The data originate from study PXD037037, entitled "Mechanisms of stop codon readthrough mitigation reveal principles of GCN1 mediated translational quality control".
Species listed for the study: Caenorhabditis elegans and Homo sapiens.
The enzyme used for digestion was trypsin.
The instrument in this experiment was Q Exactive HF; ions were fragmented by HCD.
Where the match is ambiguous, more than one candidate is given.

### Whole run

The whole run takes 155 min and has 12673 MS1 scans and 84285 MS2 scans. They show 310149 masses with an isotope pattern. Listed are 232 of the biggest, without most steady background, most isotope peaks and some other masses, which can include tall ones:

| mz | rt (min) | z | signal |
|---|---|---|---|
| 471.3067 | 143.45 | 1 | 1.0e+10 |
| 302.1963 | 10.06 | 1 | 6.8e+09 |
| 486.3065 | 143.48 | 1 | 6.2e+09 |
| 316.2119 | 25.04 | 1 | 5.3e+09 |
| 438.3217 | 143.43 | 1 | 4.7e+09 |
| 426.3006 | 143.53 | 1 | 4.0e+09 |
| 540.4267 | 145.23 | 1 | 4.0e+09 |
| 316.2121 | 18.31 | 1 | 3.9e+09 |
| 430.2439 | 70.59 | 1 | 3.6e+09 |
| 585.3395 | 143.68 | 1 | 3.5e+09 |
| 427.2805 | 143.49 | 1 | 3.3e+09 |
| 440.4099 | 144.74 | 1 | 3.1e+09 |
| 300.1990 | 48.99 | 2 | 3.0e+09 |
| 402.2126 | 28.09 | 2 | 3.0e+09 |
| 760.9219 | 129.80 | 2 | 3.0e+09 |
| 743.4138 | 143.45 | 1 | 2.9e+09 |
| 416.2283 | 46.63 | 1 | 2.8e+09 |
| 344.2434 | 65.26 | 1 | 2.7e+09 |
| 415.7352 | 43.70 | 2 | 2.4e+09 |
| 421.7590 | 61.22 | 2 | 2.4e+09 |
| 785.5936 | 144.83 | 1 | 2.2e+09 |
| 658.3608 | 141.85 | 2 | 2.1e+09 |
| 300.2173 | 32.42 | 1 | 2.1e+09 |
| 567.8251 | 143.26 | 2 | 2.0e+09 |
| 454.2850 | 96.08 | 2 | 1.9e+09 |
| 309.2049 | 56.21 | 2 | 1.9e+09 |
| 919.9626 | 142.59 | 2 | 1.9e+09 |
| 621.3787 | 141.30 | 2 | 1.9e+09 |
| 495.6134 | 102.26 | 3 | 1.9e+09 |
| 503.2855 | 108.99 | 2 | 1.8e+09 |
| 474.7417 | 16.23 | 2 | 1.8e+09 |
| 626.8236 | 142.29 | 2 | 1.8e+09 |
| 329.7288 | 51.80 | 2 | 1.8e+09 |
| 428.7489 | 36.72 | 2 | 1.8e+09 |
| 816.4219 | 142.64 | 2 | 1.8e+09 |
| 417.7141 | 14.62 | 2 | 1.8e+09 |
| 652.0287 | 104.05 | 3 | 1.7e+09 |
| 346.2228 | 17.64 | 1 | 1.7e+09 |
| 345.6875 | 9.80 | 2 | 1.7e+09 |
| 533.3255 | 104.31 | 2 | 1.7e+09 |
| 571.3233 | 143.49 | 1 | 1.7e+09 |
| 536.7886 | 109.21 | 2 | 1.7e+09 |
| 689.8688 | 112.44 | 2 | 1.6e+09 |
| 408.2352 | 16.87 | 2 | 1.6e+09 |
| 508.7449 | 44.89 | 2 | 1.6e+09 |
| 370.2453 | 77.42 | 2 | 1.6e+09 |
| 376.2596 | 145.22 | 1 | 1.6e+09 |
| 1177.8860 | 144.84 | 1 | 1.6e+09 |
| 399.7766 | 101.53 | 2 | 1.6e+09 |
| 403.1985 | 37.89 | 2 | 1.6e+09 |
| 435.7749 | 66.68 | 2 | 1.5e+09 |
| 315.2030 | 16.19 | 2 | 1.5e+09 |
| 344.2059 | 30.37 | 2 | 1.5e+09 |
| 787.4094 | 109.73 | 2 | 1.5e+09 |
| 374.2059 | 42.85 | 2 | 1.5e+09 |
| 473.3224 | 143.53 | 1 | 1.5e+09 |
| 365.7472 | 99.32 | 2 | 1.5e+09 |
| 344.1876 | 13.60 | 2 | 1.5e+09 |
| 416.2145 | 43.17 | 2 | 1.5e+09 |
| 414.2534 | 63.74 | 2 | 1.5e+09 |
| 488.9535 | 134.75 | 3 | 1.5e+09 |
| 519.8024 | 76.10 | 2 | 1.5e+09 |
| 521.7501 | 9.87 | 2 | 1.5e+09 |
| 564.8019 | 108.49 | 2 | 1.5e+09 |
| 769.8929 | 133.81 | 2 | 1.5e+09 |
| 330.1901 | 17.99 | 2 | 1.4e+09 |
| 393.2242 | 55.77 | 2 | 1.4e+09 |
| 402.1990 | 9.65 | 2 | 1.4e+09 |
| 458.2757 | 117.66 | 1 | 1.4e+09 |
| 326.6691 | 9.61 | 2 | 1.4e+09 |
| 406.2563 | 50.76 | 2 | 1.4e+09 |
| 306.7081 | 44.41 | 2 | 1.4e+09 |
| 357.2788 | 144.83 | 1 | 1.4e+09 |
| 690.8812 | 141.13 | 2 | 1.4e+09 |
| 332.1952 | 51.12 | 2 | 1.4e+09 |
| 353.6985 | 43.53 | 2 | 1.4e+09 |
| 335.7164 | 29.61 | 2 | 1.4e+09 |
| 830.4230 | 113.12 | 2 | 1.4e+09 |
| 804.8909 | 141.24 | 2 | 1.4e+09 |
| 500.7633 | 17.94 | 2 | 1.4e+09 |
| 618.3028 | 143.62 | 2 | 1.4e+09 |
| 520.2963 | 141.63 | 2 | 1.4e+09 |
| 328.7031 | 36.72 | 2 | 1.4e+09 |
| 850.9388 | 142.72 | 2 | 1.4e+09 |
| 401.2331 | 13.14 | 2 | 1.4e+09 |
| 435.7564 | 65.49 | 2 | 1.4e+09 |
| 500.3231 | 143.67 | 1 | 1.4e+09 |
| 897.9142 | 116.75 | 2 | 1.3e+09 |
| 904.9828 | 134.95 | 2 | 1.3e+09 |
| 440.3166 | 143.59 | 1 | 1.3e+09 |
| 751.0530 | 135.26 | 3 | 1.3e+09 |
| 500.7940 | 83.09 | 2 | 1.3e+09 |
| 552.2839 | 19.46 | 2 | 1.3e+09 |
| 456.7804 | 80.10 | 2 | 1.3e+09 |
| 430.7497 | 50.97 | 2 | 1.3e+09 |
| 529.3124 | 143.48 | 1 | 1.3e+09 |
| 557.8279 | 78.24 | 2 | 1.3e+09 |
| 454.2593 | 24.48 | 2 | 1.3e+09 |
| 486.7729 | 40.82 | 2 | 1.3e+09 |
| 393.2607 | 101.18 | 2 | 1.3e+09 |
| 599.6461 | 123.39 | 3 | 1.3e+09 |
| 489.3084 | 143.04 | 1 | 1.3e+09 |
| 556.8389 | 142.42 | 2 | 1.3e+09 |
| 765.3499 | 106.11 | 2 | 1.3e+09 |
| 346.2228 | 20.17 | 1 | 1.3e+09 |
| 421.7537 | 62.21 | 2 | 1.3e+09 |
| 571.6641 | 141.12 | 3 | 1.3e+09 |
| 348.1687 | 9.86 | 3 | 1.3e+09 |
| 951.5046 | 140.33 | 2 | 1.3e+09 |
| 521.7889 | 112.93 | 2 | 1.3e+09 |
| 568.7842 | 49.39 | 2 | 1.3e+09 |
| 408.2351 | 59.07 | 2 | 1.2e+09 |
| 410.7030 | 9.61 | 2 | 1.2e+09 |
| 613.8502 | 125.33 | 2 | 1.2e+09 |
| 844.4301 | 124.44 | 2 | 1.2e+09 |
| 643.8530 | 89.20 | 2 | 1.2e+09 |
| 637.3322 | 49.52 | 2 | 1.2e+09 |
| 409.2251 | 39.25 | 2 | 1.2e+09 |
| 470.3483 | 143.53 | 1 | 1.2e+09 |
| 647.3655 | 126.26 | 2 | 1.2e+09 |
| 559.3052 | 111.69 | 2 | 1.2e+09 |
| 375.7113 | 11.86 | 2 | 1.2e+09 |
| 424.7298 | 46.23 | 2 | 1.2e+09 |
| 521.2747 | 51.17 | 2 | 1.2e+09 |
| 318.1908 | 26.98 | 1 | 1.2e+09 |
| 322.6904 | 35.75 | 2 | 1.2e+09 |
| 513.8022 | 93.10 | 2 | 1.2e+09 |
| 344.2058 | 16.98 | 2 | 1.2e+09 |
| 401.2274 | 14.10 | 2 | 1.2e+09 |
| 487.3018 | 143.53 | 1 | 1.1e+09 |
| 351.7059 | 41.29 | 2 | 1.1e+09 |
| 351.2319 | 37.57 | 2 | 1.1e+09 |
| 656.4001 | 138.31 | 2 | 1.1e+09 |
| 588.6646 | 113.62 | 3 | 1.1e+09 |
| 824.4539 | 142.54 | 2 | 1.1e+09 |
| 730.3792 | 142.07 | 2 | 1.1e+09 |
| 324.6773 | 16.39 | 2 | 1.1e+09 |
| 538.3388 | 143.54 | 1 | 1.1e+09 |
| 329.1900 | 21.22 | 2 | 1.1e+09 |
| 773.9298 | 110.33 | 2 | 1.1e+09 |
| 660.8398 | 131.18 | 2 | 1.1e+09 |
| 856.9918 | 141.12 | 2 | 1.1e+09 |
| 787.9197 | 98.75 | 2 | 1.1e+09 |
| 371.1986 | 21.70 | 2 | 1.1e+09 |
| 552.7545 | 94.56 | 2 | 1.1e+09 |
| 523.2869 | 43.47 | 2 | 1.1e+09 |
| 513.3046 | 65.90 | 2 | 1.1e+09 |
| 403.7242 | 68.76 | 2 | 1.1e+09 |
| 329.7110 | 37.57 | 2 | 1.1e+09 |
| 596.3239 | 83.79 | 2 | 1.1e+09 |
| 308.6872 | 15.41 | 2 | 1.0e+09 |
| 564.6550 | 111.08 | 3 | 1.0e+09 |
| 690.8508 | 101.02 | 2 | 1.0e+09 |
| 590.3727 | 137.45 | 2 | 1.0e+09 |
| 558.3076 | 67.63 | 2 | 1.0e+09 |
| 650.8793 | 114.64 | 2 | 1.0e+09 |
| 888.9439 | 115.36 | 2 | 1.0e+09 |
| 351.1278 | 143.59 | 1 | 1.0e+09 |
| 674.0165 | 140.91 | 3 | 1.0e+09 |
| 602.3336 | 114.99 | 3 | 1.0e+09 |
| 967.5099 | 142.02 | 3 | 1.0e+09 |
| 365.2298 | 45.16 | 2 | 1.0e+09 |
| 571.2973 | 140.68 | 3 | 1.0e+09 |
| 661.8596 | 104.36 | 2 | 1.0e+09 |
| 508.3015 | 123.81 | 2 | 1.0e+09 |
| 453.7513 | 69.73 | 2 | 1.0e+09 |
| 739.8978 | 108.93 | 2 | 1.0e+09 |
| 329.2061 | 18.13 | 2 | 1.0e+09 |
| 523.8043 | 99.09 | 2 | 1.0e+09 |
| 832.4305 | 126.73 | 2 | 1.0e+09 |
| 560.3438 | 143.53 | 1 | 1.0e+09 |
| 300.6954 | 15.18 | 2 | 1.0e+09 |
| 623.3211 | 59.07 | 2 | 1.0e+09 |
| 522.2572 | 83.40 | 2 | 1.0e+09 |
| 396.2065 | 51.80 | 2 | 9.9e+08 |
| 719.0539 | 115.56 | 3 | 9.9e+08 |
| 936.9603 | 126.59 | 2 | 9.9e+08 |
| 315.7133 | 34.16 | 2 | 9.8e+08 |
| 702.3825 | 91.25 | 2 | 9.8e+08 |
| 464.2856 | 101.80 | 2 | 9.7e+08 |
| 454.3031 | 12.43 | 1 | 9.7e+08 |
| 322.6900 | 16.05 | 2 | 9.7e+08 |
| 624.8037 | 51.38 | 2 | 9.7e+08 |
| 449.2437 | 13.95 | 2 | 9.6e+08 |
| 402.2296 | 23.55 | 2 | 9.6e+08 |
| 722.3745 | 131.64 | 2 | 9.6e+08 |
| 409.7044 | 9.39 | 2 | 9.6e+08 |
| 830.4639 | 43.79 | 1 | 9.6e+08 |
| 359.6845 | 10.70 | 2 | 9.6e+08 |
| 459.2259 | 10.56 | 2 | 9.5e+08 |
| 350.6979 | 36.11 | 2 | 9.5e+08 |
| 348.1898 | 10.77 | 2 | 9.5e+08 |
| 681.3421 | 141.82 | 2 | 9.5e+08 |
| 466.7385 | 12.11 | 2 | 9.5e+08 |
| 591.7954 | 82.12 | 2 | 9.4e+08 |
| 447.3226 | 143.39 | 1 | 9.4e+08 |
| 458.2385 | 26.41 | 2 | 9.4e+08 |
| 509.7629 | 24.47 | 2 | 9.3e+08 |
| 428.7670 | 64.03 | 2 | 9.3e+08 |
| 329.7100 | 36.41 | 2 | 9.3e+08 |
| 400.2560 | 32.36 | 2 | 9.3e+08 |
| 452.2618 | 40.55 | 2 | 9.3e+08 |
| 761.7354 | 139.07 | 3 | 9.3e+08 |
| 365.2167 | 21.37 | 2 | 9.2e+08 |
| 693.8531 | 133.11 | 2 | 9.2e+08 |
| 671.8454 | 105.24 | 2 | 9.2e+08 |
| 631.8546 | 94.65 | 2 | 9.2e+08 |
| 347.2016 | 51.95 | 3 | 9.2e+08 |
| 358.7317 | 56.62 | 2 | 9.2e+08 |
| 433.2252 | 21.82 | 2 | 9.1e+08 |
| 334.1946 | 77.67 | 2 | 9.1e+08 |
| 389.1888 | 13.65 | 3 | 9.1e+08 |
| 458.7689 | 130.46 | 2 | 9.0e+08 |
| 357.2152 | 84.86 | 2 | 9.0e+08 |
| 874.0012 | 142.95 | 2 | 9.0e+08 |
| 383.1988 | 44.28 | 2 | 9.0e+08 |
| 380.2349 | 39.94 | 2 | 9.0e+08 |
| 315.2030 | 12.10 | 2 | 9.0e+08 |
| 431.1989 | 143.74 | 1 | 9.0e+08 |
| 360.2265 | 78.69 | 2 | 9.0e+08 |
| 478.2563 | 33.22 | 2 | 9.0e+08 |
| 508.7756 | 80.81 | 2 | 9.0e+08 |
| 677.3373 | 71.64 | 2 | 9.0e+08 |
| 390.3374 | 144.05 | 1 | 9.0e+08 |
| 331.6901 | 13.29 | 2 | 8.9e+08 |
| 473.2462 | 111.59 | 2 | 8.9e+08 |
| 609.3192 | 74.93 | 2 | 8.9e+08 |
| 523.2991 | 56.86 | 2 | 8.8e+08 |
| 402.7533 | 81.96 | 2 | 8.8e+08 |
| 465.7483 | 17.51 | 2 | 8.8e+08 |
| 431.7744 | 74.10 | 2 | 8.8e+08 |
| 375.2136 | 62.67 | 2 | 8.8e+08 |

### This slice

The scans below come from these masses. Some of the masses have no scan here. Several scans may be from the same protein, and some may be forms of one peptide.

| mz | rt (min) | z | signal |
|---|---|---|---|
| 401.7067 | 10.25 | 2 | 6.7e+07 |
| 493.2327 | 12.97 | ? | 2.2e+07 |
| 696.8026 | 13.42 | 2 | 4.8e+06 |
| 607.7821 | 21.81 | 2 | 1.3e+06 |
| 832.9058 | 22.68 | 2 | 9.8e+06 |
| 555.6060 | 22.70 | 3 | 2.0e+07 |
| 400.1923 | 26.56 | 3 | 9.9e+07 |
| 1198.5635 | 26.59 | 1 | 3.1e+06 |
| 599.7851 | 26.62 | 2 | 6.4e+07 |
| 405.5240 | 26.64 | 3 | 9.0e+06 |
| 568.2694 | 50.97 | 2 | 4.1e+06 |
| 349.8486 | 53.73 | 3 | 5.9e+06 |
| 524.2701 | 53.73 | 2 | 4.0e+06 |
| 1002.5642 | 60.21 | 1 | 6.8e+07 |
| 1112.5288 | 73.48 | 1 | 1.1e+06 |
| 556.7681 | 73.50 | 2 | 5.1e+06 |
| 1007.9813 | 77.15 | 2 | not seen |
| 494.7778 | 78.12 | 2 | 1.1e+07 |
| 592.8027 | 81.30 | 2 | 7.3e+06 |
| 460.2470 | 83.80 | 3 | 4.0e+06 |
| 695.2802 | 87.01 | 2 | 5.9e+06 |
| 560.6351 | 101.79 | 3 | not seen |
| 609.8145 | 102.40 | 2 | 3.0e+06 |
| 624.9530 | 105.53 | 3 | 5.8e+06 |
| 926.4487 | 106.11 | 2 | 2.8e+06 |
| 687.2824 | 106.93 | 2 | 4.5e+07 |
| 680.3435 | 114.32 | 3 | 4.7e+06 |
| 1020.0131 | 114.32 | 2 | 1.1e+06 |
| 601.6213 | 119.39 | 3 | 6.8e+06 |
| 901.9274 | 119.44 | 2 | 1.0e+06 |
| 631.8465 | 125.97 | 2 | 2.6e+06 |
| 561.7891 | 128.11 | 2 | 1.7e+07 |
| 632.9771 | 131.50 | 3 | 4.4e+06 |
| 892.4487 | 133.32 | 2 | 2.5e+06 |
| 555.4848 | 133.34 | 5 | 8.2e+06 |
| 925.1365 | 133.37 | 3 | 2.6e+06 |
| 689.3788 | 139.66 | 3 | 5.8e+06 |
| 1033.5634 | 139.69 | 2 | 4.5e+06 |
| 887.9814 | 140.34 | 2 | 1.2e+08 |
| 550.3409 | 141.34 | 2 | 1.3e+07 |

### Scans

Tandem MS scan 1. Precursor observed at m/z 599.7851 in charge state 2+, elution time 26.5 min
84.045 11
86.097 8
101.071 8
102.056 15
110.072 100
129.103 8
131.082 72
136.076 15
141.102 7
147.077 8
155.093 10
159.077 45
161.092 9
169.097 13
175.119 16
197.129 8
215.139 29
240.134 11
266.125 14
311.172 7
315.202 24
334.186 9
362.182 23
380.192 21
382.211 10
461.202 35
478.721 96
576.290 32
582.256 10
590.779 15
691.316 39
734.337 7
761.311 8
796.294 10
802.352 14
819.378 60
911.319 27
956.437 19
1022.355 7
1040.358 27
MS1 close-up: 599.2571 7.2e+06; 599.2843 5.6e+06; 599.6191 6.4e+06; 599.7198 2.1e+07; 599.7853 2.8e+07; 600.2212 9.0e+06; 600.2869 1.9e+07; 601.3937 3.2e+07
Rank 1: EIHQDTWNR
Confidence: firm
Marked peaks: 84.045: immonium E-H2O, 86.097: immonium L/I, 101.071: immonium Q, 102.056: a1, 110.072: immonium H, 175.119: y1, 215.139: a2, 266.125: internal HQ, 362.182: b3-H2O, 380.192: b3, 478.721: y7++, 576.290: y4, 590.779: p-H2O++, 691.316: y5, 802.352: y6-NH3, 819.378: y6, 956.437: y7

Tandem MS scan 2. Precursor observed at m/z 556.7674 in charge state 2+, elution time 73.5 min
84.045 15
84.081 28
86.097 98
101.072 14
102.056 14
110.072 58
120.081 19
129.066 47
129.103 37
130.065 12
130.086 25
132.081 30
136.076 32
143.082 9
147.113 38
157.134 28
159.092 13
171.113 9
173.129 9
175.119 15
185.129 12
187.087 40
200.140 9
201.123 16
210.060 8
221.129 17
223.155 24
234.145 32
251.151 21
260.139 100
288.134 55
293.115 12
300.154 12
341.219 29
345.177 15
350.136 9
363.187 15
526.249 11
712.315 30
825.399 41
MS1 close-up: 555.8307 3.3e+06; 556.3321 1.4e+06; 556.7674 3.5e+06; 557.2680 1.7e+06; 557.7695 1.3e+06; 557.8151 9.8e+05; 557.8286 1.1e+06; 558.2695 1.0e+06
Rank 1: TWLGEYESK
Confidence: firm
Marked peaks: 84.045: immonium E-H2O, 84.081: immonium K-NH3, 86.097: immonium L/I, 102.056: immonium E, 129.103: y1-H2O, 130.086: y1-NH3, 136.076: immonium Y, 147.113: y1, 159.092: immonium W, 171.113: internal LG, 234.145: y2, 260.139: a2, 288.134: b2, 293.115: internal EY, 300.154: internal LGE, 345.177: y3-H2O, 350.136: internal GEY, 363.187: y3, 526.249: y4, 712.315: y6, 825.399: y7

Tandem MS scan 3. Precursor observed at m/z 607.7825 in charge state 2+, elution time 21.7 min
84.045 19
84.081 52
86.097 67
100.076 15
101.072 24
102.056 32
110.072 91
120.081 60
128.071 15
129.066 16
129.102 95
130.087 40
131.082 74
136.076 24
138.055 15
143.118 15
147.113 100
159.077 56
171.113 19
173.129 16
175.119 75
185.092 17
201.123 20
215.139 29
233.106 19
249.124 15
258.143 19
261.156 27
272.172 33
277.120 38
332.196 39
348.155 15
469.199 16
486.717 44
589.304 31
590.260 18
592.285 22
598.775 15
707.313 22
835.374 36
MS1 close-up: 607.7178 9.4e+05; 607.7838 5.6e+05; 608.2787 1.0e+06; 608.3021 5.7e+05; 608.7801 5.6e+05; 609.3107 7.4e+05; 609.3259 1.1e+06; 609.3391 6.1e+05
Against scan 1, the neutral mass is about 15.99 Da heavier. Recurring here: that scan's y1. Shifted by that mass, divided by the ion's charge: scan 1's y4 to 592.285, y5 to 707.313, y6 to 835.374, y7++ to 486.717.
Rank 1: EIHQDTW[Oxidation]NR
Confidence: fair
Marked peaks: 84.045: immonium E-H2O, 86.097: immonium L/I, 101.072: immonium Q, 102.056: a1, 110.072: immonium H, 175.119: y1, 215.139: a2, 486.717: y7++, 592.285: y4, 598.775: p-H2O++, 707.313: y5, 835.374: y6

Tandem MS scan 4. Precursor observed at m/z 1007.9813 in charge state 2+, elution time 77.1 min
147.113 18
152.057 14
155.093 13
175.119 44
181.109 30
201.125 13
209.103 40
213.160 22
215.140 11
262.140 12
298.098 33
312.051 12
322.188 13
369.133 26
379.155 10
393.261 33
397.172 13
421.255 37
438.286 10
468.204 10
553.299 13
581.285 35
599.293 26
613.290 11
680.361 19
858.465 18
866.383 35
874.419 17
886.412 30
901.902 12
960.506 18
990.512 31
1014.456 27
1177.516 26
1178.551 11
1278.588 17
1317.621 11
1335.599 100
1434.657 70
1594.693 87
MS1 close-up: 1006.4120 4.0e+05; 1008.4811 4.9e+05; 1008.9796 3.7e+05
Rank 1: VLAHC[Carbamidomethyl]VGTYQGTEFYNR
Confidence: firm
Marked peaks: 175.119: y1, 181.109: internal AH-CO, 209.103: internal AH, 213.160: b2, 298.098: internal HC[Carbamidomethyl], 322.188: internal LAH, 369.133: internal AHC[Carbamidomethyl], 393.261: a4, 421.255: b4, 468.204: internal AHC[Carbamidomethyl]V, 581.285: b5, 599.293: y4, 680.361: b6, 866.383: y14++, 886.412: y7, 901.902: y15++, 1014.456: y8, 1177.516: y9, 1278.588: y10, 1335.599: y11, 1434.657: y12, 1594.693: y13

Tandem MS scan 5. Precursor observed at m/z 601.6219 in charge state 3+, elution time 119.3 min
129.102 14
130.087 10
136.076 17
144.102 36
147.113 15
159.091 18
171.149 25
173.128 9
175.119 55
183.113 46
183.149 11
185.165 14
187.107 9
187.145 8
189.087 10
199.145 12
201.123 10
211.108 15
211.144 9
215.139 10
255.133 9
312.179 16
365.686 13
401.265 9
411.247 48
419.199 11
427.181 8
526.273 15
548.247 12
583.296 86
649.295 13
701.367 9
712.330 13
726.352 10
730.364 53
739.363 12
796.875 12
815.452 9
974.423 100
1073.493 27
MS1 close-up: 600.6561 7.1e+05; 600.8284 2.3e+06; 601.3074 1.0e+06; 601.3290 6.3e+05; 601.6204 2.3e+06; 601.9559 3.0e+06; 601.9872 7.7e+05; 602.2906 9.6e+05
Rank 1: [Gln->pyro-Glu]-QVDTERFDVFGDVHR
Confidence: firm
Marked peaks: 175.119: y1, 183.113: a2, 211.108: b2, 312.179: y2, 365.686: y6++, 411.247: y3, 427.181: b4, 526.273: y4, 548.247: internal ERFD, 583.296: y5, 712.330: b6, 730.364: y6, 739.363: y12++, 796.875: y13++, 974.423: b8, 1073.493: b9

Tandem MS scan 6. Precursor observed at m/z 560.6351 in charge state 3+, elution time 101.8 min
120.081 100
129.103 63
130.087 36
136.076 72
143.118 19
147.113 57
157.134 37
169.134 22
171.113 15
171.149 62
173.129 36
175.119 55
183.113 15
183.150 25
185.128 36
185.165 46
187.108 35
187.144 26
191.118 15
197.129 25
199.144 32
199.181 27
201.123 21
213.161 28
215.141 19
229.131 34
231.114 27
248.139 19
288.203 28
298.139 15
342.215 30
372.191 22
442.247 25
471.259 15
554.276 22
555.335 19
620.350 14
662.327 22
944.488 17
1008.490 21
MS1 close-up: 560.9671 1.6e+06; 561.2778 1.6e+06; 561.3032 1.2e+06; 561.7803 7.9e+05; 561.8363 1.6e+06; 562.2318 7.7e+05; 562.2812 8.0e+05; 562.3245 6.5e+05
Rank 1: QFLAIVGDTDGM[Oxidation]IRK
Confidence: good
Marked peaks: 120.081: immonium F, 129.103: y1-H2O, 130.087: y1-NH3, 147.113: y1, 248.139: a2, 372.191: b3-NH3, 442.247: b4-H2O, 554.276: y10++, 555.335: b5-H2O, 620.350: y5, 1008.490: y9

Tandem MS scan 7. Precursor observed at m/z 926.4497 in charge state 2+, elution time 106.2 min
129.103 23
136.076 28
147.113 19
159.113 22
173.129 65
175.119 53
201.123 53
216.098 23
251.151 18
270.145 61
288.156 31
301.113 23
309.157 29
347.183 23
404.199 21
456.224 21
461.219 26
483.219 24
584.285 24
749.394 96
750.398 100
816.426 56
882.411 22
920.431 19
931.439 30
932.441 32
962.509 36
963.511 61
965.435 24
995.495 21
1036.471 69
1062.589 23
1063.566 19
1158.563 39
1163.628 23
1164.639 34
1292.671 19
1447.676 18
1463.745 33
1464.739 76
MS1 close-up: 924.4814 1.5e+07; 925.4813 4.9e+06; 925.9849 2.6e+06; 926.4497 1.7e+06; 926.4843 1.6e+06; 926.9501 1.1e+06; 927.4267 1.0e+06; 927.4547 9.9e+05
Rank 1: HINPTGETDAPPNFQTL
Confidence: tentative
Marked peaks: 251.151: b2, 347.183: b3-H2O, 483.219: b9++, 816.426: y7, 965.435: b9, 1036.471: b10

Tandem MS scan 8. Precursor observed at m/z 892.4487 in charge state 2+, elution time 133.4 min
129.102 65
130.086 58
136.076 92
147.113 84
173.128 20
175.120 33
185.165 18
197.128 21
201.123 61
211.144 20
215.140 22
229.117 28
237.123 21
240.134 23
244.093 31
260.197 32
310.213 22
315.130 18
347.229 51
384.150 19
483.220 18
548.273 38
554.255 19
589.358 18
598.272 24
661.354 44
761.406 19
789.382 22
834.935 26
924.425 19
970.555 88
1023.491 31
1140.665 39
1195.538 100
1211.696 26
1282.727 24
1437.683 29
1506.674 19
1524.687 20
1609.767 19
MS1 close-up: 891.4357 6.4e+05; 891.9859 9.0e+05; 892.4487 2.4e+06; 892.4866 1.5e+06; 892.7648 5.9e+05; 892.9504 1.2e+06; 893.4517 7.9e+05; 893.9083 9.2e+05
Rank 1: DLYNRDFVGDIESLK
Confidence: firm
Marked peaks: 129.102: y1-H2O, 130.086: y1-NH3, 136.076: immonium Y, 147.113: y1, 201.123: a2, 229.117: b2, 260.197: y2, 347.229: y3, 589.358: y5, 598.272: b10++, 761.406: y7, 834.935: y14++, 924.425: b7, 1023.491: b8, 1195.538: b10, 1524.687: b13
Another precursor seems to contribute: GTVDGAAAGLPLVLTENGK, charge 2, m/z 891.99; its peaks: 661.354: y6, 970.555: y9, 1140.665: y11, 1211.696: y12

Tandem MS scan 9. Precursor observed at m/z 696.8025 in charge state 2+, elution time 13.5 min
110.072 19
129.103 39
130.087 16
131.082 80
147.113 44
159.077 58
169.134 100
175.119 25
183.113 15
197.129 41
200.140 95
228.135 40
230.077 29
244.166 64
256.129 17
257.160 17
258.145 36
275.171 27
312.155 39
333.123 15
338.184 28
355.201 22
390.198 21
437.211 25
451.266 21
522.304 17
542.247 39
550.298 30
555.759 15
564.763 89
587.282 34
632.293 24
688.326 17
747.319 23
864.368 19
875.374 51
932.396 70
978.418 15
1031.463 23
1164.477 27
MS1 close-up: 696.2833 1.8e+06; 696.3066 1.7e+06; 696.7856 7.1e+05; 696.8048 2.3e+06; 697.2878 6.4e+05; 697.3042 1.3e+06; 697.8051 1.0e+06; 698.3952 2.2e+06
Rank 1: NLGENGGSSGENEK via the M+1 peak
Confidence: fair
Could also be: N[Deamidated]LGENGGSSGENEK - speculative
Either deamidation, or the instrument picked a heavier isotope.
Marked peaks (first sequence): 129.103: y1-H2O, 130.087: y1-NH3, 147.113: y1, 200.140: a2, 228.135: b2, 257.160: a3, 258.145: y2-H2O, 390.198: y3, 864.368: y9, 978.418: y10, 1164.477: y12

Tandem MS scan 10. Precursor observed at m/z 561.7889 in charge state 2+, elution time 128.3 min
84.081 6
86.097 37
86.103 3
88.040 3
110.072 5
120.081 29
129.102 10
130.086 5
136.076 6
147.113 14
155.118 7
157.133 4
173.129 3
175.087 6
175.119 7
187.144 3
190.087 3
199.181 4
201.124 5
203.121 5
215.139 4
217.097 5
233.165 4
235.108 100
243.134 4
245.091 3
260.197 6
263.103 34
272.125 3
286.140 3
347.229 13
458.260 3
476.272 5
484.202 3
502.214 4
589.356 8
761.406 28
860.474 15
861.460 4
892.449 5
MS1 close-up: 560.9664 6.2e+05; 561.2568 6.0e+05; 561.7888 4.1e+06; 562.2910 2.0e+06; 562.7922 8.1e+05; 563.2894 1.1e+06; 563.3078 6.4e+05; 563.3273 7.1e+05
Against scan 8, this peptide measures about 661.32 Da lighter. The peaks in common include that scan's y1, y2, y3, y5 and y7. Moved by the same mass: that scan's b7 to 263.103 (b2 here).
Rank 1: DFVGDIESLK
Confidence: firm
Marked peaks: 84.081: immonium K-NH3, 86.097: immonium L/I, 88.040: a1, 120.081: immonium F, 129.102: y1-H2O, 130.086: y1-NH3, 147.113: y1, 173.129: internal SL-CO, 201.124: internal SL, 215.139: internal IE-CO, 235.108: a2, 243.134: internal IE, 245.091: b2-H2O, 260.197: y2, 263.103: b2, 272.125: internal VGD, 286.140: internal GDI, 347.229: y3, 458.260: y4-H2O, 476.272: y4, 589.356: y5, 761.406: y7, 860.474: y8

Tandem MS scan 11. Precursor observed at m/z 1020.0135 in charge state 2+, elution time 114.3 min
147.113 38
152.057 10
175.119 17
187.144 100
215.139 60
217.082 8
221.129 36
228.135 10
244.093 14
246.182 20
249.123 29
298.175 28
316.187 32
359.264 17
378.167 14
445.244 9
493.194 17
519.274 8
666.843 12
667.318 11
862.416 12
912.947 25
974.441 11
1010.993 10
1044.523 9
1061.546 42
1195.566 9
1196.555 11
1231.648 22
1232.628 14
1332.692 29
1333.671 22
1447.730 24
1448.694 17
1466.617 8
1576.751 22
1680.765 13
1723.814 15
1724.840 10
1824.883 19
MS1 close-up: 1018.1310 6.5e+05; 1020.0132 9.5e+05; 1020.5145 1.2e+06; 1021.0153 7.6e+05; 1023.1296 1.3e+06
Rank 1: TITFEDTGIGMNREDLVK
Confidence: firm
Marked peaks: 147.113: y1, 187.144: a2, 215.139: b2, 217.082: internal DT, 221.129: internal TF-CO, 228.135: internal GIG, 246.182: y2, 249.123: internal TF, 298.175: b3-H2O, 316.187: b3, 359.264: y3, 378.167: internal TFE, 445.244: b4-H2O, 493.194: internal TFED, 666.843: y12++, 862.416: y15++, 912.947: y16++, 1010.993: p-H2O++, 1044.523: y9-NH3, 1061.546: y9, 1231.648: y11, 1332.692: y12, 1447.730: y13, 1576.751: y14, 1680.765: b15, 1723.814: y15, 1824.883: y16

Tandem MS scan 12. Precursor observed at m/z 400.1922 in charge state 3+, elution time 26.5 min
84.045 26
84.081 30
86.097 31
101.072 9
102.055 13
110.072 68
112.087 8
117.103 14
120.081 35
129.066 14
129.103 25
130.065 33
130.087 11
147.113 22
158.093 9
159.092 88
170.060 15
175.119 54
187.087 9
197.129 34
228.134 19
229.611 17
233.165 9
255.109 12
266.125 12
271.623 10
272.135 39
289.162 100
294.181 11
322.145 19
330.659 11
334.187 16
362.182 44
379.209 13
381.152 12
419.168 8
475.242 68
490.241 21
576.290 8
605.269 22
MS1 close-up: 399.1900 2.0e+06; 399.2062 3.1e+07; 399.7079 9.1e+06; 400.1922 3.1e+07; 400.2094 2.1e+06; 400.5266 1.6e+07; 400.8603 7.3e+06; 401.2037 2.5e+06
Rank 1: EIHQDTWNR
Confidence: firm
Marked peaks: 84.045: immonium E-H2O, 86.097: immonium L/I, 101.072: immonium Q, 102.055: a1, 110.072: immonium H, 112.087: immonium R-NH3, 158.093: y1-NH3, 159.092: immonium W, 175.119: y1, 229.611: y3-NH3++, 266.125: internal HQ, 272.135: y2-NH3, 289.162: y2, 362.182: b3-H2O, 379.209: internal IHQ, 381.152: internal HQD, 475.242: y3, 490.241: b4-H2O, 576.290: y4, 605.269: b5-H2O

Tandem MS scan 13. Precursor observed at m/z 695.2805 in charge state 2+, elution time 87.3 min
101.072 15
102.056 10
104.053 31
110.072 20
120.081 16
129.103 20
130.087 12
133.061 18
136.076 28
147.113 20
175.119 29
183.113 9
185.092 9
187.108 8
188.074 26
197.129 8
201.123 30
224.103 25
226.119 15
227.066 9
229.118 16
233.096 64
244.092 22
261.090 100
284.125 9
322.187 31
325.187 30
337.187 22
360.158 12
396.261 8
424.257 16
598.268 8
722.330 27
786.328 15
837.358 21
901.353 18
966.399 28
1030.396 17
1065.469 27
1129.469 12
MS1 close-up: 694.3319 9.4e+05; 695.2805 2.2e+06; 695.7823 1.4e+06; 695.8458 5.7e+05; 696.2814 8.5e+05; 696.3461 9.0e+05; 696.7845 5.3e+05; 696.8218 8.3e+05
Rank 1: MEVEDGMM[Oxidation]EFR
Confidence: good
Marked peaks: 102.056: immonium E, 104.053: immonium M, 120.081: immonium F, 175.119: y1, 201.123: internal EV-CO, 229.118: internal EV, 233.096: a2, 261.090: b2, 322.187: y2, 360.158: b3, 598.268: y4, 722.330: y6-CH4SO, 786.328: y6, 837.358: y7-CH4SO, 901.353: y7, 966.399: y8-CH4SO, 1030.396: y8, 1065.469: y9-CH4SO, 1129.469: y9

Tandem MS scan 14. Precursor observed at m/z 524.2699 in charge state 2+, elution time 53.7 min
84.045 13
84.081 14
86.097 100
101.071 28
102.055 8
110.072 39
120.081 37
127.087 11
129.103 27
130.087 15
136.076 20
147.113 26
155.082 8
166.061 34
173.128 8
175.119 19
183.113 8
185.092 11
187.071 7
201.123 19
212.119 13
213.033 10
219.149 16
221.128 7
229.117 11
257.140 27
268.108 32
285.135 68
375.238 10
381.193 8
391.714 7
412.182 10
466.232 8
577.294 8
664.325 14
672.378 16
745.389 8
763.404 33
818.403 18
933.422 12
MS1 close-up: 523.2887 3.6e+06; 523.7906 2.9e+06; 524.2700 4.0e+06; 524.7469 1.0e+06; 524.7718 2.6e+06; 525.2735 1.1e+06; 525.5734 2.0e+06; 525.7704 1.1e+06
Rank 1: FHPSLSMTK
Confidence: good
Marked peaks: 84.081: immonium K-NH3, 86.097: immonium L/I, 110.072: immonium H, 120.081: immonium F, 129.103: y1-H2O, 130.087: y1-NH3, 147.113: y1, 173.128: internal SL-CO, 183.113: internal SL-H2O, 185.092: internal PS, 201.123: internal SL, 257.140: a2, 285.135: b2, 466.232: y4, 745.389: y7-H2O, 763.404: y7

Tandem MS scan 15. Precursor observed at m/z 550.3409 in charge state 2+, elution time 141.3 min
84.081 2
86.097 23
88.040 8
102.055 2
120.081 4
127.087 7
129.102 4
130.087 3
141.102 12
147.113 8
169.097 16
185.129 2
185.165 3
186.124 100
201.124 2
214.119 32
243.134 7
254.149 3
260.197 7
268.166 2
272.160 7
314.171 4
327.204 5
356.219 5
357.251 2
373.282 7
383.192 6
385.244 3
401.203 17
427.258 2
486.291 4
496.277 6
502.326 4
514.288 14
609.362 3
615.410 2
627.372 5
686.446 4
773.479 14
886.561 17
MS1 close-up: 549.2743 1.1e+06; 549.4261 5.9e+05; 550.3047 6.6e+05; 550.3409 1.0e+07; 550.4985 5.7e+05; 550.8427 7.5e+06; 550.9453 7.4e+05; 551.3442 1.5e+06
Rank 1: NVLSALEIIK
Confidence: firm
Marked peaks: 84.081: immonium K-NH3, 86.097: immonium L/I, 102.055: immonium E, 129.102: y1-H2O, 130.087: y1-NH3, 147.113: y1, 185.129: internal AL, 186.124: a2, 201.124: internal LS, 214.119: b2, 243.134: internal LE, 254.149: internal LSA-H2O, 260.197: y2, 272.160: internal LSA, 314.171: internal ALE, 327.204: b3, 356.219: internal LEI, 373.282: y3, 385.244: internal LSAL, 401.203: internal SALE, 427.258: internal ALEI, 502.326: y4, 615.410: y5, 686.446: y6, 773.479: y7, 886.561: y8

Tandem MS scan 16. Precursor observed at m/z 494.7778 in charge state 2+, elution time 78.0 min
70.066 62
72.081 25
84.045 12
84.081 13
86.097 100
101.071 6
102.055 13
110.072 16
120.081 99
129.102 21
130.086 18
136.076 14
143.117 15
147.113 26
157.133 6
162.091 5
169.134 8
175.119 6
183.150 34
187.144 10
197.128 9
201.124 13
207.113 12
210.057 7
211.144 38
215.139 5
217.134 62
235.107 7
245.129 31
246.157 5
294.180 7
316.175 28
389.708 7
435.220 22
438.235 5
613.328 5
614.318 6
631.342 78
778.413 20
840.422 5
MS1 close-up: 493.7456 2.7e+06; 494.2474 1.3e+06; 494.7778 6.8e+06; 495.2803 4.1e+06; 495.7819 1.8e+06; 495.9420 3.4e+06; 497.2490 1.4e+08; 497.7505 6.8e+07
Rank 1: LPFPVSNSK
Confidence: firm
Marked peaks: 70.066: immonium P, 72.081: immonium V, 84.081: immonium K-NH3, 86.097: immonium L/I, 120.081: immonium F, 129.102: y1-H2O, 130.086: y1-NH3, 147.113: y1, 169.134: internal PV-CO, 183.150: a2, 197.128: internal PV, 211.144: b2, 217.134: internal PF-CO, 245.129: internal PF, 316.175: y6++, 389.708: y7++, 435.220: y4, 438.235: y8++, 613.328: y6-H2O, 614.318: y6-NH3, 631.342: y6, 778.413: y7

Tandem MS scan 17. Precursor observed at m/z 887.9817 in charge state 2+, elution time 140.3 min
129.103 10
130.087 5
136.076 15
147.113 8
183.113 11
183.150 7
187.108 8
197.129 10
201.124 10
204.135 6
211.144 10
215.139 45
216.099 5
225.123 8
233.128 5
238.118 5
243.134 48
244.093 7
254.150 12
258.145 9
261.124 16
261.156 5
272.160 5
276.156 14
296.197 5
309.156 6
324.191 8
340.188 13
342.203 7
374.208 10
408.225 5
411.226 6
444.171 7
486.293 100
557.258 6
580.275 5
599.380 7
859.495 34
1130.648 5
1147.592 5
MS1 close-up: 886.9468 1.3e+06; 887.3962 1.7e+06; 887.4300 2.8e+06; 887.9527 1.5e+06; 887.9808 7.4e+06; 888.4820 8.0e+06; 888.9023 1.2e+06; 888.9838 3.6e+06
Rank 1: ELVSSEGTIPYIPLEK
Confidence: firm
Marked peaks: 129.103: y1-H2O, 130.087: y1-NH3, 136.076: immonium Y, 147.113: y1, 183.150: internal IP-CO, 187.108: internal VS, 211.144: internal IP, 215.139: a2, 225.123: b2-H2O, 233.128: internal PY-CO, 243.134: b2, 254.150: internal GTI-H2O, 258.145: y2-H2O, 261.124: internal PY, 272.160: internal GTI, 276.156: y2, 324.191: b3-H2O, 340.188: internal PLE, 342.203: b3, 374.208: internal IPY, 411.226: b4-H2O, 486.293: y4, 599.380: y5, 859.495: y7, 1130.648: y10

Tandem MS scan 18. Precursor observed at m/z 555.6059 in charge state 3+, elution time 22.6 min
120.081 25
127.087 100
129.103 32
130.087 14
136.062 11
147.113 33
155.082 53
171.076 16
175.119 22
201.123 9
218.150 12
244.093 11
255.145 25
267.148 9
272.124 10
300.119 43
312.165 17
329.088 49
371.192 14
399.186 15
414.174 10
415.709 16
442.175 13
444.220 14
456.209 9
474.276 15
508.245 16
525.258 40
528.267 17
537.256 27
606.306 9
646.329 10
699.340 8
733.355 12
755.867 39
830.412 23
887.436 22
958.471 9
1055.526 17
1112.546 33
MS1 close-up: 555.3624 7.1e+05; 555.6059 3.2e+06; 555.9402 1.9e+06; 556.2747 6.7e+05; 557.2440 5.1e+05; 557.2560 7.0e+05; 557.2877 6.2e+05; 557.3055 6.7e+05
Rank 1: GPP[Oxidation]GEVGPAGPSGDNGRK
Confidence: good
Marked peaks: 127.087: a2, 129.103: y1-H2O, 130.087: y1-NH3, 147.113: y1, 155.082: b2, 171.076: internal P[Oxidation]G, 300.119: internal P[Oxidation]GE, 399.186: internal P[Oxidation]GEV, 415.709: y8++, 444.220: y9++, 456.209: internal P[Oxidation]GEVG, 474.276: y4, 528.267: y11++, 606.306: y13++, 646.329: y6, 699.340: y15++, 733.355: y7, 755.867: y16++, 830.412: y8, 887.436: y9, 958.471: y10, 1055.526: y11, 1112.546: y12

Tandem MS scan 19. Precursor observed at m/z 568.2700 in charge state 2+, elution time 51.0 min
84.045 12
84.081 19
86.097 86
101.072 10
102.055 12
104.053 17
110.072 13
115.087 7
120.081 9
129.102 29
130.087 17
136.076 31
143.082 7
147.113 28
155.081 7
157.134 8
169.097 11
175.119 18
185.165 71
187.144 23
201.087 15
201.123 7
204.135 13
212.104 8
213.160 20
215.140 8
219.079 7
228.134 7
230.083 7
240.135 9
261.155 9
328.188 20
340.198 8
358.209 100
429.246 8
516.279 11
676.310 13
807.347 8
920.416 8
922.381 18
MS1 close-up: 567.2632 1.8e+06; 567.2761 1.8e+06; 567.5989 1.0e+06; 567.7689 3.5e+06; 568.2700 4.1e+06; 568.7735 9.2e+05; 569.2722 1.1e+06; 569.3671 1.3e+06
Rank 1: VLDMC[Carbamidomethyl]SAPGGK via the M+1 peak
Confidence: firm
Marked peaks: 84.081: immonium K-NH3, 86.097: immonium L/I, 104.053: immonium M, 129.102: y1-H2O, 130.087: y1-NH3, 147.113: y1, 155.081: internal PG, 169.097: internal AP, 185.165: a2, 204.135: y2, 212.104: internal PGG, 213.160: b2, 261.155: y3, 328.188: b3, 340.198: y4-H2O, 358.209: y4, 429.246: y5, 516.279: y6, 676.310: y7, 807.347: y8, 922.381: y9

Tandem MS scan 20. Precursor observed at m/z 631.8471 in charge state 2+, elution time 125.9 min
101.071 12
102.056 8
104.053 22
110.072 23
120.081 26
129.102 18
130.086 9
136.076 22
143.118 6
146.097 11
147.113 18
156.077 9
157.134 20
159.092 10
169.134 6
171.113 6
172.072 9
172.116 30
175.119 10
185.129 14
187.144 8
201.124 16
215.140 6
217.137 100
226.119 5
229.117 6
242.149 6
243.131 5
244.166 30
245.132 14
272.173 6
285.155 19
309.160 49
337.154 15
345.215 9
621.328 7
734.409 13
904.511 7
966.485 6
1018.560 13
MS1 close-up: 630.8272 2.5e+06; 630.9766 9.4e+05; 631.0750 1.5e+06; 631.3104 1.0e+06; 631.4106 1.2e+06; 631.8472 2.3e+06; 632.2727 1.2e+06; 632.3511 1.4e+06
Rank 1: MINGIIEFTPK
Confidence: firm
Marked peaks: 102.056: immonium E, 104.053: immonium M, 120.081: immonium F, 129.102: y1-H2O, 130.086: y1-NH3, 143.118: internal GI-CO, 147.113: y1, 171.113: internal GI, 172.072: internal NG, 217.137: a2, 244.166: y2, 245.132: b2, 285.155: internal ING, 345.215: y3, 621.328: y5, 734.409: y6, 904.511: y8, 1018.560: y9

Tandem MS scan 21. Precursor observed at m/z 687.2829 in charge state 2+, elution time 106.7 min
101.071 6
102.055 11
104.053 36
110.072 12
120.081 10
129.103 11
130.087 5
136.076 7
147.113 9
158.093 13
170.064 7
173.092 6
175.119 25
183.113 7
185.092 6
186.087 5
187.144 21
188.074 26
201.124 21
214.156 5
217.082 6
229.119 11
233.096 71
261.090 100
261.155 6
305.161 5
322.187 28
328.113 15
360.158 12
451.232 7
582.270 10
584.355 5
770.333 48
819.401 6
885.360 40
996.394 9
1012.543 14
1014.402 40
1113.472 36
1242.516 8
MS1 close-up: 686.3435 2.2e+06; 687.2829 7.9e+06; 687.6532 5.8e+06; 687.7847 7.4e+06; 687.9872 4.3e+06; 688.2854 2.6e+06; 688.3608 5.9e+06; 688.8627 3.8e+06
Compared with scan 13, the neutral mass is about 16.00 Da lighter. The peaks in common include scan 13's b2, b3, y1 and y2. Shifted by that mass: that scan's y4 to 582.270, y6 to 770.333, y7 to 885.360, y8 to 1014.402, y9 to 1113.472.
Rank 1: MEVEDGMMEFR
Confidence: firm
Marked peaks: 102.055: immonium E, 104.053: immonium M, 120.081: immonium F, 158.093: y1-NH3, 175.119: y1, 201.124: internal EV-CO, 229.119: internal EV, 233.096: a2, 261.090: b2, 305.161: y2-NH3, 322.187: y2, 360.158: b3, 451.232: y3, 582.270: y4, 770.333: y6, 885.360: y7, 996.394: y8-H2O, 1014.402: y8, 1113.472: y9, 1242.516: y10

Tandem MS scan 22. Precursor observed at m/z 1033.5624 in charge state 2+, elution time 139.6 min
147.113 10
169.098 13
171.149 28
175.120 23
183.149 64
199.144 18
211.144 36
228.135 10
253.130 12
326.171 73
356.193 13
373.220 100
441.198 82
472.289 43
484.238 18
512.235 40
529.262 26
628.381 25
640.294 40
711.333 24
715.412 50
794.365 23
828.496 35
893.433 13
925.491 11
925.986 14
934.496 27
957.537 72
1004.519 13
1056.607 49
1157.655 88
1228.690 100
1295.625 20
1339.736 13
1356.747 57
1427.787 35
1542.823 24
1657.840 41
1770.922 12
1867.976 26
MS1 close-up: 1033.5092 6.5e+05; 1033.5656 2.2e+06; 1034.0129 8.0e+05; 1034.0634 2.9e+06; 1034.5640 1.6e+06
Rank 1: VVPLDDAQATVEISGVVPTR
Confidence: firm
Marked peaks: 171.149: a2, 175.120: y1, 183.149: internal PL-CO, 199.144: b2, 211.144: internal PL, 326.171: internal PLD, 356.193: y3-NH3, 373.220: y3, 441.198: internal PLDD, 472.289: y4, 512.235: internal PLDDA, 628.381: y6, 640.294: internal PLDDAQ, 715.412: y7, 828.496: y8, 925.491: y18-H2O++, 925.986: y18-NH3++, 934.496: y18++, 957.537: y9, 1056.607: y10, 1157.655: y11, 1228.690: y12, 1339.736: y13-NH3, 1356.747: y13, 1427.787: y14, 1542.823: y15, 1657.840: y16, 1770.922: y17, 1867.976: y18

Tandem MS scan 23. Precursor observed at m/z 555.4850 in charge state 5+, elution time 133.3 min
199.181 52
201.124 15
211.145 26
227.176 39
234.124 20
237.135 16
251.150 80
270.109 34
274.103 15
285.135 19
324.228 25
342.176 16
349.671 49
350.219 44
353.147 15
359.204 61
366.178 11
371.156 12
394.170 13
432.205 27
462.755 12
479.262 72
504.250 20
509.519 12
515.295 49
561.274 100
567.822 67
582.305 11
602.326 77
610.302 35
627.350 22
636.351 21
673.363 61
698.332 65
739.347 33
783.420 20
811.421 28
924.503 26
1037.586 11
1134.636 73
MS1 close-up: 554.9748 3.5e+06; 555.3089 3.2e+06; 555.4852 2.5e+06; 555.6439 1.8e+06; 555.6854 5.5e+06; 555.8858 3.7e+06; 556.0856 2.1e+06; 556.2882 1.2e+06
Rank 1: IHVEMEPGDTVFFHPILIHGSGANR
Confidence: firm
Marked peaks: 199.181: internal IL-CO, 201.124: internal TV, 211.145: internal PI, 227.176: internal IL, 237.135: internal HV, 251.150: b2, 270.109: internal PGD, 274.103: internal GDT, 285.135: internal FH, 324.228: internal PIL, 349.671: y7++, 350.219: b3, 366.178: internal HVE, 371.156: internal PGDT, 432.205: internal FFH, 462.755: y9++, 479.262: b4, 504.250: y5, 561.274: y6, 567.822: y11++, 582.305: a5, 610.302: b5, 627.350: y12-H2O++, 636.351: y12++, 698.332: y7, 739.347: b6, 783.420: y14++, 811.421: y8, 924.503: y9, 1037.586: y10, 1134.636: y11

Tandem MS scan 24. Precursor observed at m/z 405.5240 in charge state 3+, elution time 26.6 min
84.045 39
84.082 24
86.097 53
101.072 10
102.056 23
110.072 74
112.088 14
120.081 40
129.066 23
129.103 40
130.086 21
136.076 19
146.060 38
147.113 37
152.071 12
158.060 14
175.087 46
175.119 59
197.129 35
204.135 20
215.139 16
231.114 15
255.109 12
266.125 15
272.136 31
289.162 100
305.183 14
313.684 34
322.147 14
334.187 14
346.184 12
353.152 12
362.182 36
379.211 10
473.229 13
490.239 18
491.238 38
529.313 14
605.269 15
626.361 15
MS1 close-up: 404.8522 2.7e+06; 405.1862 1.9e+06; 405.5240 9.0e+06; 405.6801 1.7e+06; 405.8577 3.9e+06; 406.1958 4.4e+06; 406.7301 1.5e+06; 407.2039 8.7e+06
Rank 1: EIHQDTW[Oxidation]NR
Confidence: tentative
Marked peaks: 84.045: immonium E-H2O, 86.097: immonium L/I, 101.072: immonium Q, 102.056: a1, 110.072: immonium H, 112.088: immonium R-NH3, 175.119: y1, 215.139: a2, 266.125: internal HQ, 272.136: y2-NH3, 289.162: y2, 362.182: b3-H2O, 379.211: internal IHQ, 473.229: y3-H2O, 490.239: b4-H2O, 491.238: y3, 605.269: b5-H2O

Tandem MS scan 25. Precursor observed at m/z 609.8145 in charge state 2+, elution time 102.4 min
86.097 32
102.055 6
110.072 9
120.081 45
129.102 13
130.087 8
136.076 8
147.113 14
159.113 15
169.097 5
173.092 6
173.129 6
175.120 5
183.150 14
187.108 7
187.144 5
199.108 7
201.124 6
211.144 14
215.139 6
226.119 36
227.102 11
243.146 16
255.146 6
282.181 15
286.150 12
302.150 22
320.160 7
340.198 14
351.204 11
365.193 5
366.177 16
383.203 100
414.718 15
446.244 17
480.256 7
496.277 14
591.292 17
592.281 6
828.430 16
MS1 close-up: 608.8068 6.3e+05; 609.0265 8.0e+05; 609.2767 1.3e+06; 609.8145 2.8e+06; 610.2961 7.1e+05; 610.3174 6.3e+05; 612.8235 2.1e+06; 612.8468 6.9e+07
Rank 1: ATFAPGDLPAMK
Confidence: good
Marked peaks: 86.097: immonium L/I, 120.081: immonium F, 129.102: y1-H2O, 130.087: y1-NH3, 147.113: y1, 173.092: b2, 226.119: internal APG, 282.181: internal LPA, 302.150: b3-H2O, 320.160: b3, 414.718: y8++, 446.244: y4, 828.430: y8

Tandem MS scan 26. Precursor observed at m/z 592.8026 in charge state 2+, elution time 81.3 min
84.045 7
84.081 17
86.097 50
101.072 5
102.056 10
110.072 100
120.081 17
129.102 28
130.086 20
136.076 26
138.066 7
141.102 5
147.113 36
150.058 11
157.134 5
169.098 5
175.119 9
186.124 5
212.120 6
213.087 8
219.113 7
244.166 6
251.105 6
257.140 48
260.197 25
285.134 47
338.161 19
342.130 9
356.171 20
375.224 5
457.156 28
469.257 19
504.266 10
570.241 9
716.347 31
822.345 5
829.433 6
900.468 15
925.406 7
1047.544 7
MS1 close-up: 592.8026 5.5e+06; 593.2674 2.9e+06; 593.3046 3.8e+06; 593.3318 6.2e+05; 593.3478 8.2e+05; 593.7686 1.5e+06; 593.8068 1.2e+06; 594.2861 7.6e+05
Rank 1: HFALPDEDLK
Confidence: firm
Marked peaks: 84.045: immonium E-H2O, 84.081: immonium K-NH3, 86.097: immonium L/I, 102.056: immonium E, 110.072: immonium H, 120.081: immonium F, 129.102: y1-H2O, 130.086: y1-NH3, 147.113: y1, 213.087: internal PD, 219.113: internal FA, 257.140: a2, 260.197: y2, 285.134: b2, 338.161: b3-H2O, 342.130: internal PDE, 356.171: b3, 375.224: y3, 457.156: internal PDED, 469.257: b4, 504.266: y4, 570.241: internal PDEDL, 716.347: y6, 829.433: y7, 900.468: y8, 925.406: b8, 1047.544: y9

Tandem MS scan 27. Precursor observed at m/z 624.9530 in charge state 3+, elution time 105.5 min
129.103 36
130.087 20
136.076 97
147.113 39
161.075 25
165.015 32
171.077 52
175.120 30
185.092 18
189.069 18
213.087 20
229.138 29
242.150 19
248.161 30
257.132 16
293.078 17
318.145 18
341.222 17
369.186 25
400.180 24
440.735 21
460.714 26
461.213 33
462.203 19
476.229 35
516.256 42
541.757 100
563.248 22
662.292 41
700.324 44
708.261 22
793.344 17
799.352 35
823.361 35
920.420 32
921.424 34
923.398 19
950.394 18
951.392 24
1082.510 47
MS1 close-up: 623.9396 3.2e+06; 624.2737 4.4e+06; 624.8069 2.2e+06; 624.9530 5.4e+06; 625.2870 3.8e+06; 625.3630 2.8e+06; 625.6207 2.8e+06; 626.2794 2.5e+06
Rank 1: GMDGLP[Oxidation]GFP[Oxidation]GLHGEP[Oxidation]GMR
Confidence: speculative
Could also be: GMDGLP[Oxidation]GFP[Oxidation]GLHGEPGM[Oxidation]R - speculative
Localization is not certain.
Marked peaks (first sequence): 161.075: a2, 175.120: y1, 189.069: b2, 318.145: internal P[Oxidation]GF, 400.180: y7++, 476.229: y4, 541.757: y10++, 662.292: y6, 700.324: y13++, 799.352: y7, 1082.510: y10

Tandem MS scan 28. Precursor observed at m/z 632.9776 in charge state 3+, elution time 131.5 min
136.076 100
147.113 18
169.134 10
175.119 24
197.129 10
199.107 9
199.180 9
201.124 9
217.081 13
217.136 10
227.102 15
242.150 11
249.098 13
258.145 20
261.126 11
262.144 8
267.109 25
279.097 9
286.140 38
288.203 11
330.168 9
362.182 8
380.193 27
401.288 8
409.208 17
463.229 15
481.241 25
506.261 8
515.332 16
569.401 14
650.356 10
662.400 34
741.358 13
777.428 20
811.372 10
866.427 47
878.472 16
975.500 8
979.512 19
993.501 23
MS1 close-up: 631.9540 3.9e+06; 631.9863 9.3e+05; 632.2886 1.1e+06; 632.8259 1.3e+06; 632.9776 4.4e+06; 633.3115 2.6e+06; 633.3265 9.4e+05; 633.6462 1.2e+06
Rank 1: EHLTPYYDTDFNLLR
Confidence: firm
Marked peaks: 136.076: immonium Y, 175.119: y1, 199.107: internal TP, 217.081: internal DT, 249.098: b2-H2O, 261.126: internal PY, 267.109: b2, 279.097: internal YD, 288.203: y2, 362.182: b3-H2O, 380.193: b3, 401.288: y3, 463.229: b4-H2O, 481.241: b4, 515.332: y4, 662.400: y5, 741.358: b6, 777.428: y6, 878.472: y7, 993.501: y8

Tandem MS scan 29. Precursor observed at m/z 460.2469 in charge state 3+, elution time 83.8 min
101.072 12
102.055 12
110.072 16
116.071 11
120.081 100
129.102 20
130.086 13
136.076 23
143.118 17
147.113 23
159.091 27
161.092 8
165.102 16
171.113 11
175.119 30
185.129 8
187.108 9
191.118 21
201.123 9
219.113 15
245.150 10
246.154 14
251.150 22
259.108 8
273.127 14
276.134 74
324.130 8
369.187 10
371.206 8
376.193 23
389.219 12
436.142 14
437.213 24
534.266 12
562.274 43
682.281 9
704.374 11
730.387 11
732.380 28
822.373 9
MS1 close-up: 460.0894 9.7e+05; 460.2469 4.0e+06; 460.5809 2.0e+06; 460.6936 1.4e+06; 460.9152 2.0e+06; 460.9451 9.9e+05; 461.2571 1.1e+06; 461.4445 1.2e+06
Rank 1: LHGEPIGLWNSR
Confidence: firm
Marked peaks: 102.055: immonium E, 110.072: immonium H, 159.091: immonium W, 175.119: y1, 219.113: b4++, 251.150: b2, 273.127: y4-NH3++, 324.130: internal HGE, 376.193: y3, 437.213: b4, 534.266: b5, 562.274: y4, 704.374: b7, 732.380: y6

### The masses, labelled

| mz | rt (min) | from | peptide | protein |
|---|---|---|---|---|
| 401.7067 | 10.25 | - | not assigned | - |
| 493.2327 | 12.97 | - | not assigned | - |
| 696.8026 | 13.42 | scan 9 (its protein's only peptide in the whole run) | NLGENGGSSGENEK via the M+1 peak (uncertain) | UAE_UbL domain-containing protein (A0A4V0IJP4), if the peptide is right (rests on one peptide) |
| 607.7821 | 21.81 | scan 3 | EIHQDTW[Oxidation]NR (uncertain) | col-140, if the peptide is right |
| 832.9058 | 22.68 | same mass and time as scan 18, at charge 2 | GPP[Oxidation]GEVGPAGPSGDNGRK | col-140 |
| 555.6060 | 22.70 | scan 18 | GPP[Oxidation]GEVGPAGPSGDNGRK | col-140 |
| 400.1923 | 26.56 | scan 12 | EIHQDTWNR | col-140 |
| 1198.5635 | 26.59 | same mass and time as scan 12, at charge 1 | EIHQDTWNR | col-140 |
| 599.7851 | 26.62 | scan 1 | EIHQDTWNR | col-140 |
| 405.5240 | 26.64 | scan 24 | EIHQDTW[Oxidation]NR (only a guess) | col-140, if the peptide is right |
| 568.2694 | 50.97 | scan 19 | VLDMC[Carbamidomethyl]SAPGGK via the M+1 peak | nsun-1 |
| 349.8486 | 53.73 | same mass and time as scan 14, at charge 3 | FHPSLSMTK | nsun-1 |
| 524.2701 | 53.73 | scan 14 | FHPSLSMTK | nsun-1 |
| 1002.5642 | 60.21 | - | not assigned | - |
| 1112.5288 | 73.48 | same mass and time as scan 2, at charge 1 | TWLGEYESK | gly-8 |
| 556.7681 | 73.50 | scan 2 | TWLGEYESK | gly-8 |
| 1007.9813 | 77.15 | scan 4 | VLAHC[Carbamidomethyl]VGTYQGTEFYNR | fkb-6 |
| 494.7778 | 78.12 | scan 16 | LPFPVSNSK | epi-1 |
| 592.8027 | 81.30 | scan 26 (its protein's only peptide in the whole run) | HFALPDEDLK | gba-3 (rests on one peptide) |
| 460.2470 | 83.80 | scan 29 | LHGEPIGLWNSR | epi-1 |
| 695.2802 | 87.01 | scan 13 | MEVEDGMM[Oxidation]EFR | col-140 |
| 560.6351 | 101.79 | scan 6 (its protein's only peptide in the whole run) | QFLAIVGDTDGM[Oxidation]IRK | UAE_UbL domain-containing protein (A0A4V0IJP4) (rests on one peptide) |
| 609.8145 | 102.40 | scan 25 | ATFAPGDLPAMK | epi-1 |
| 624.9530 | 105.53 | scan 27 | GMDGLP[Oxidation]GFP[Oxidation]GLHGEP[Oxidation]GMR (only a guess) | emb-9, if the peptide is right |
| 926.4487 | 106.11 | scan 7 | HINPTGETDAPPNFQTL (uncertain) | col-140, if the peptide is right |
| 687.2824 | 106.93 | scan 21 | MEVEDGMMEFR | col-140 |
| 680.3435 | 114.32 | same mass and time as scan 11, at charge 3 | TITFEDTGIGMNREDLVK | hsp-75 |
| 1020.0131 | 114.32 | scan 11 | TITFEDTGIGMNREDLVK | hsp-75 |
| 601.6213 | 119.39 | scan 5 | [Gln->pyro-Glu]-QVDTERFDVFGDVHR | epi-1 |
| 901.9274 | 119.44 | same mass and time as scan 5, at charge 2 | [Gln->pyro-Glu]-QVDTERFDVFGDVHR | epi-1 |
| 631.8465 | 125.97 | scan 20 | MINGIIEFTPK | gly-8 |
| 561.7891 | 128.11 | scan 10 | DFVGDIESLK | epi-1 |
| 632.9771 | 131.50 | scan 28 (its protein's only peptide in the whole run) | EHLTPYYDTDFNLLR | CRAL-TRIO domain-containing protein (Q93546) (rests on one peptide) |
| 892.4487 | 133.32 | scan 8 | DLYNRDFVGDIESLK | epi-1 |
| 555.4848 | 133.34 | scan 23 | IHVEMEPGDTVFFHPILIHGSGANR | ZK550.6 |
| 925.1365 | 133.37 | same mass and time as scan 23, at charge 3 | IHVEMEPGDTVFFHPILIHGSGANR | ZK550.6 |
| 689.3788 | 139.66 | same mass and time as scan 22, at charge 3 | VVPLDDAQATVEISGVVPTR | epi-1 |
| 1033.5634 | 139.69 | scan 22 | VVPLDDAQATVEISGVVPTR | epi-1 |
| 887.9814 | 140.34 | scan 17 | ELVSSEGTIPYIPLEK | epi-1 |
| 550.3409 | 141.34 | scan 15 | NVLSALEIIK | mrps-7 |

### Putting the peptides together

- Scans 1, 12, 13, 18 and 21: 3 peptides of Nematode cuticle collagen N-terminal domain-containing protein (col-140, Q19813). These scans cover residues 35-54 and 154-171 of its 289 residues. Scans 3, 7 and 24 may belong here too.
- Scans 2 and 20: 2 peptides of Probable N-acetylgalactosaminyltransferase 8 (gly-8, O45293). These scans cover residues 126-136 and 363-371 of its 421 residues.
- Scans 5, 8, 10, 16, 17, 22, 25 and 29: 8 peptides of Laminin-like protein epi-1 (epi-1, Q21313). These scans cover residues 944-955, 1137-1152, 1229-1237, 1241-1260, 2848-2874 and 3652-3666 of its 3672 residues.
- Scans 14 and 19: 2 peptides of 26S rRNA (cytosine-C(5))-methyltransferase nsun-1 (nsun-1, Q9TYV5). These scans cover residues 309-319 and 481-489 of its 664 residues.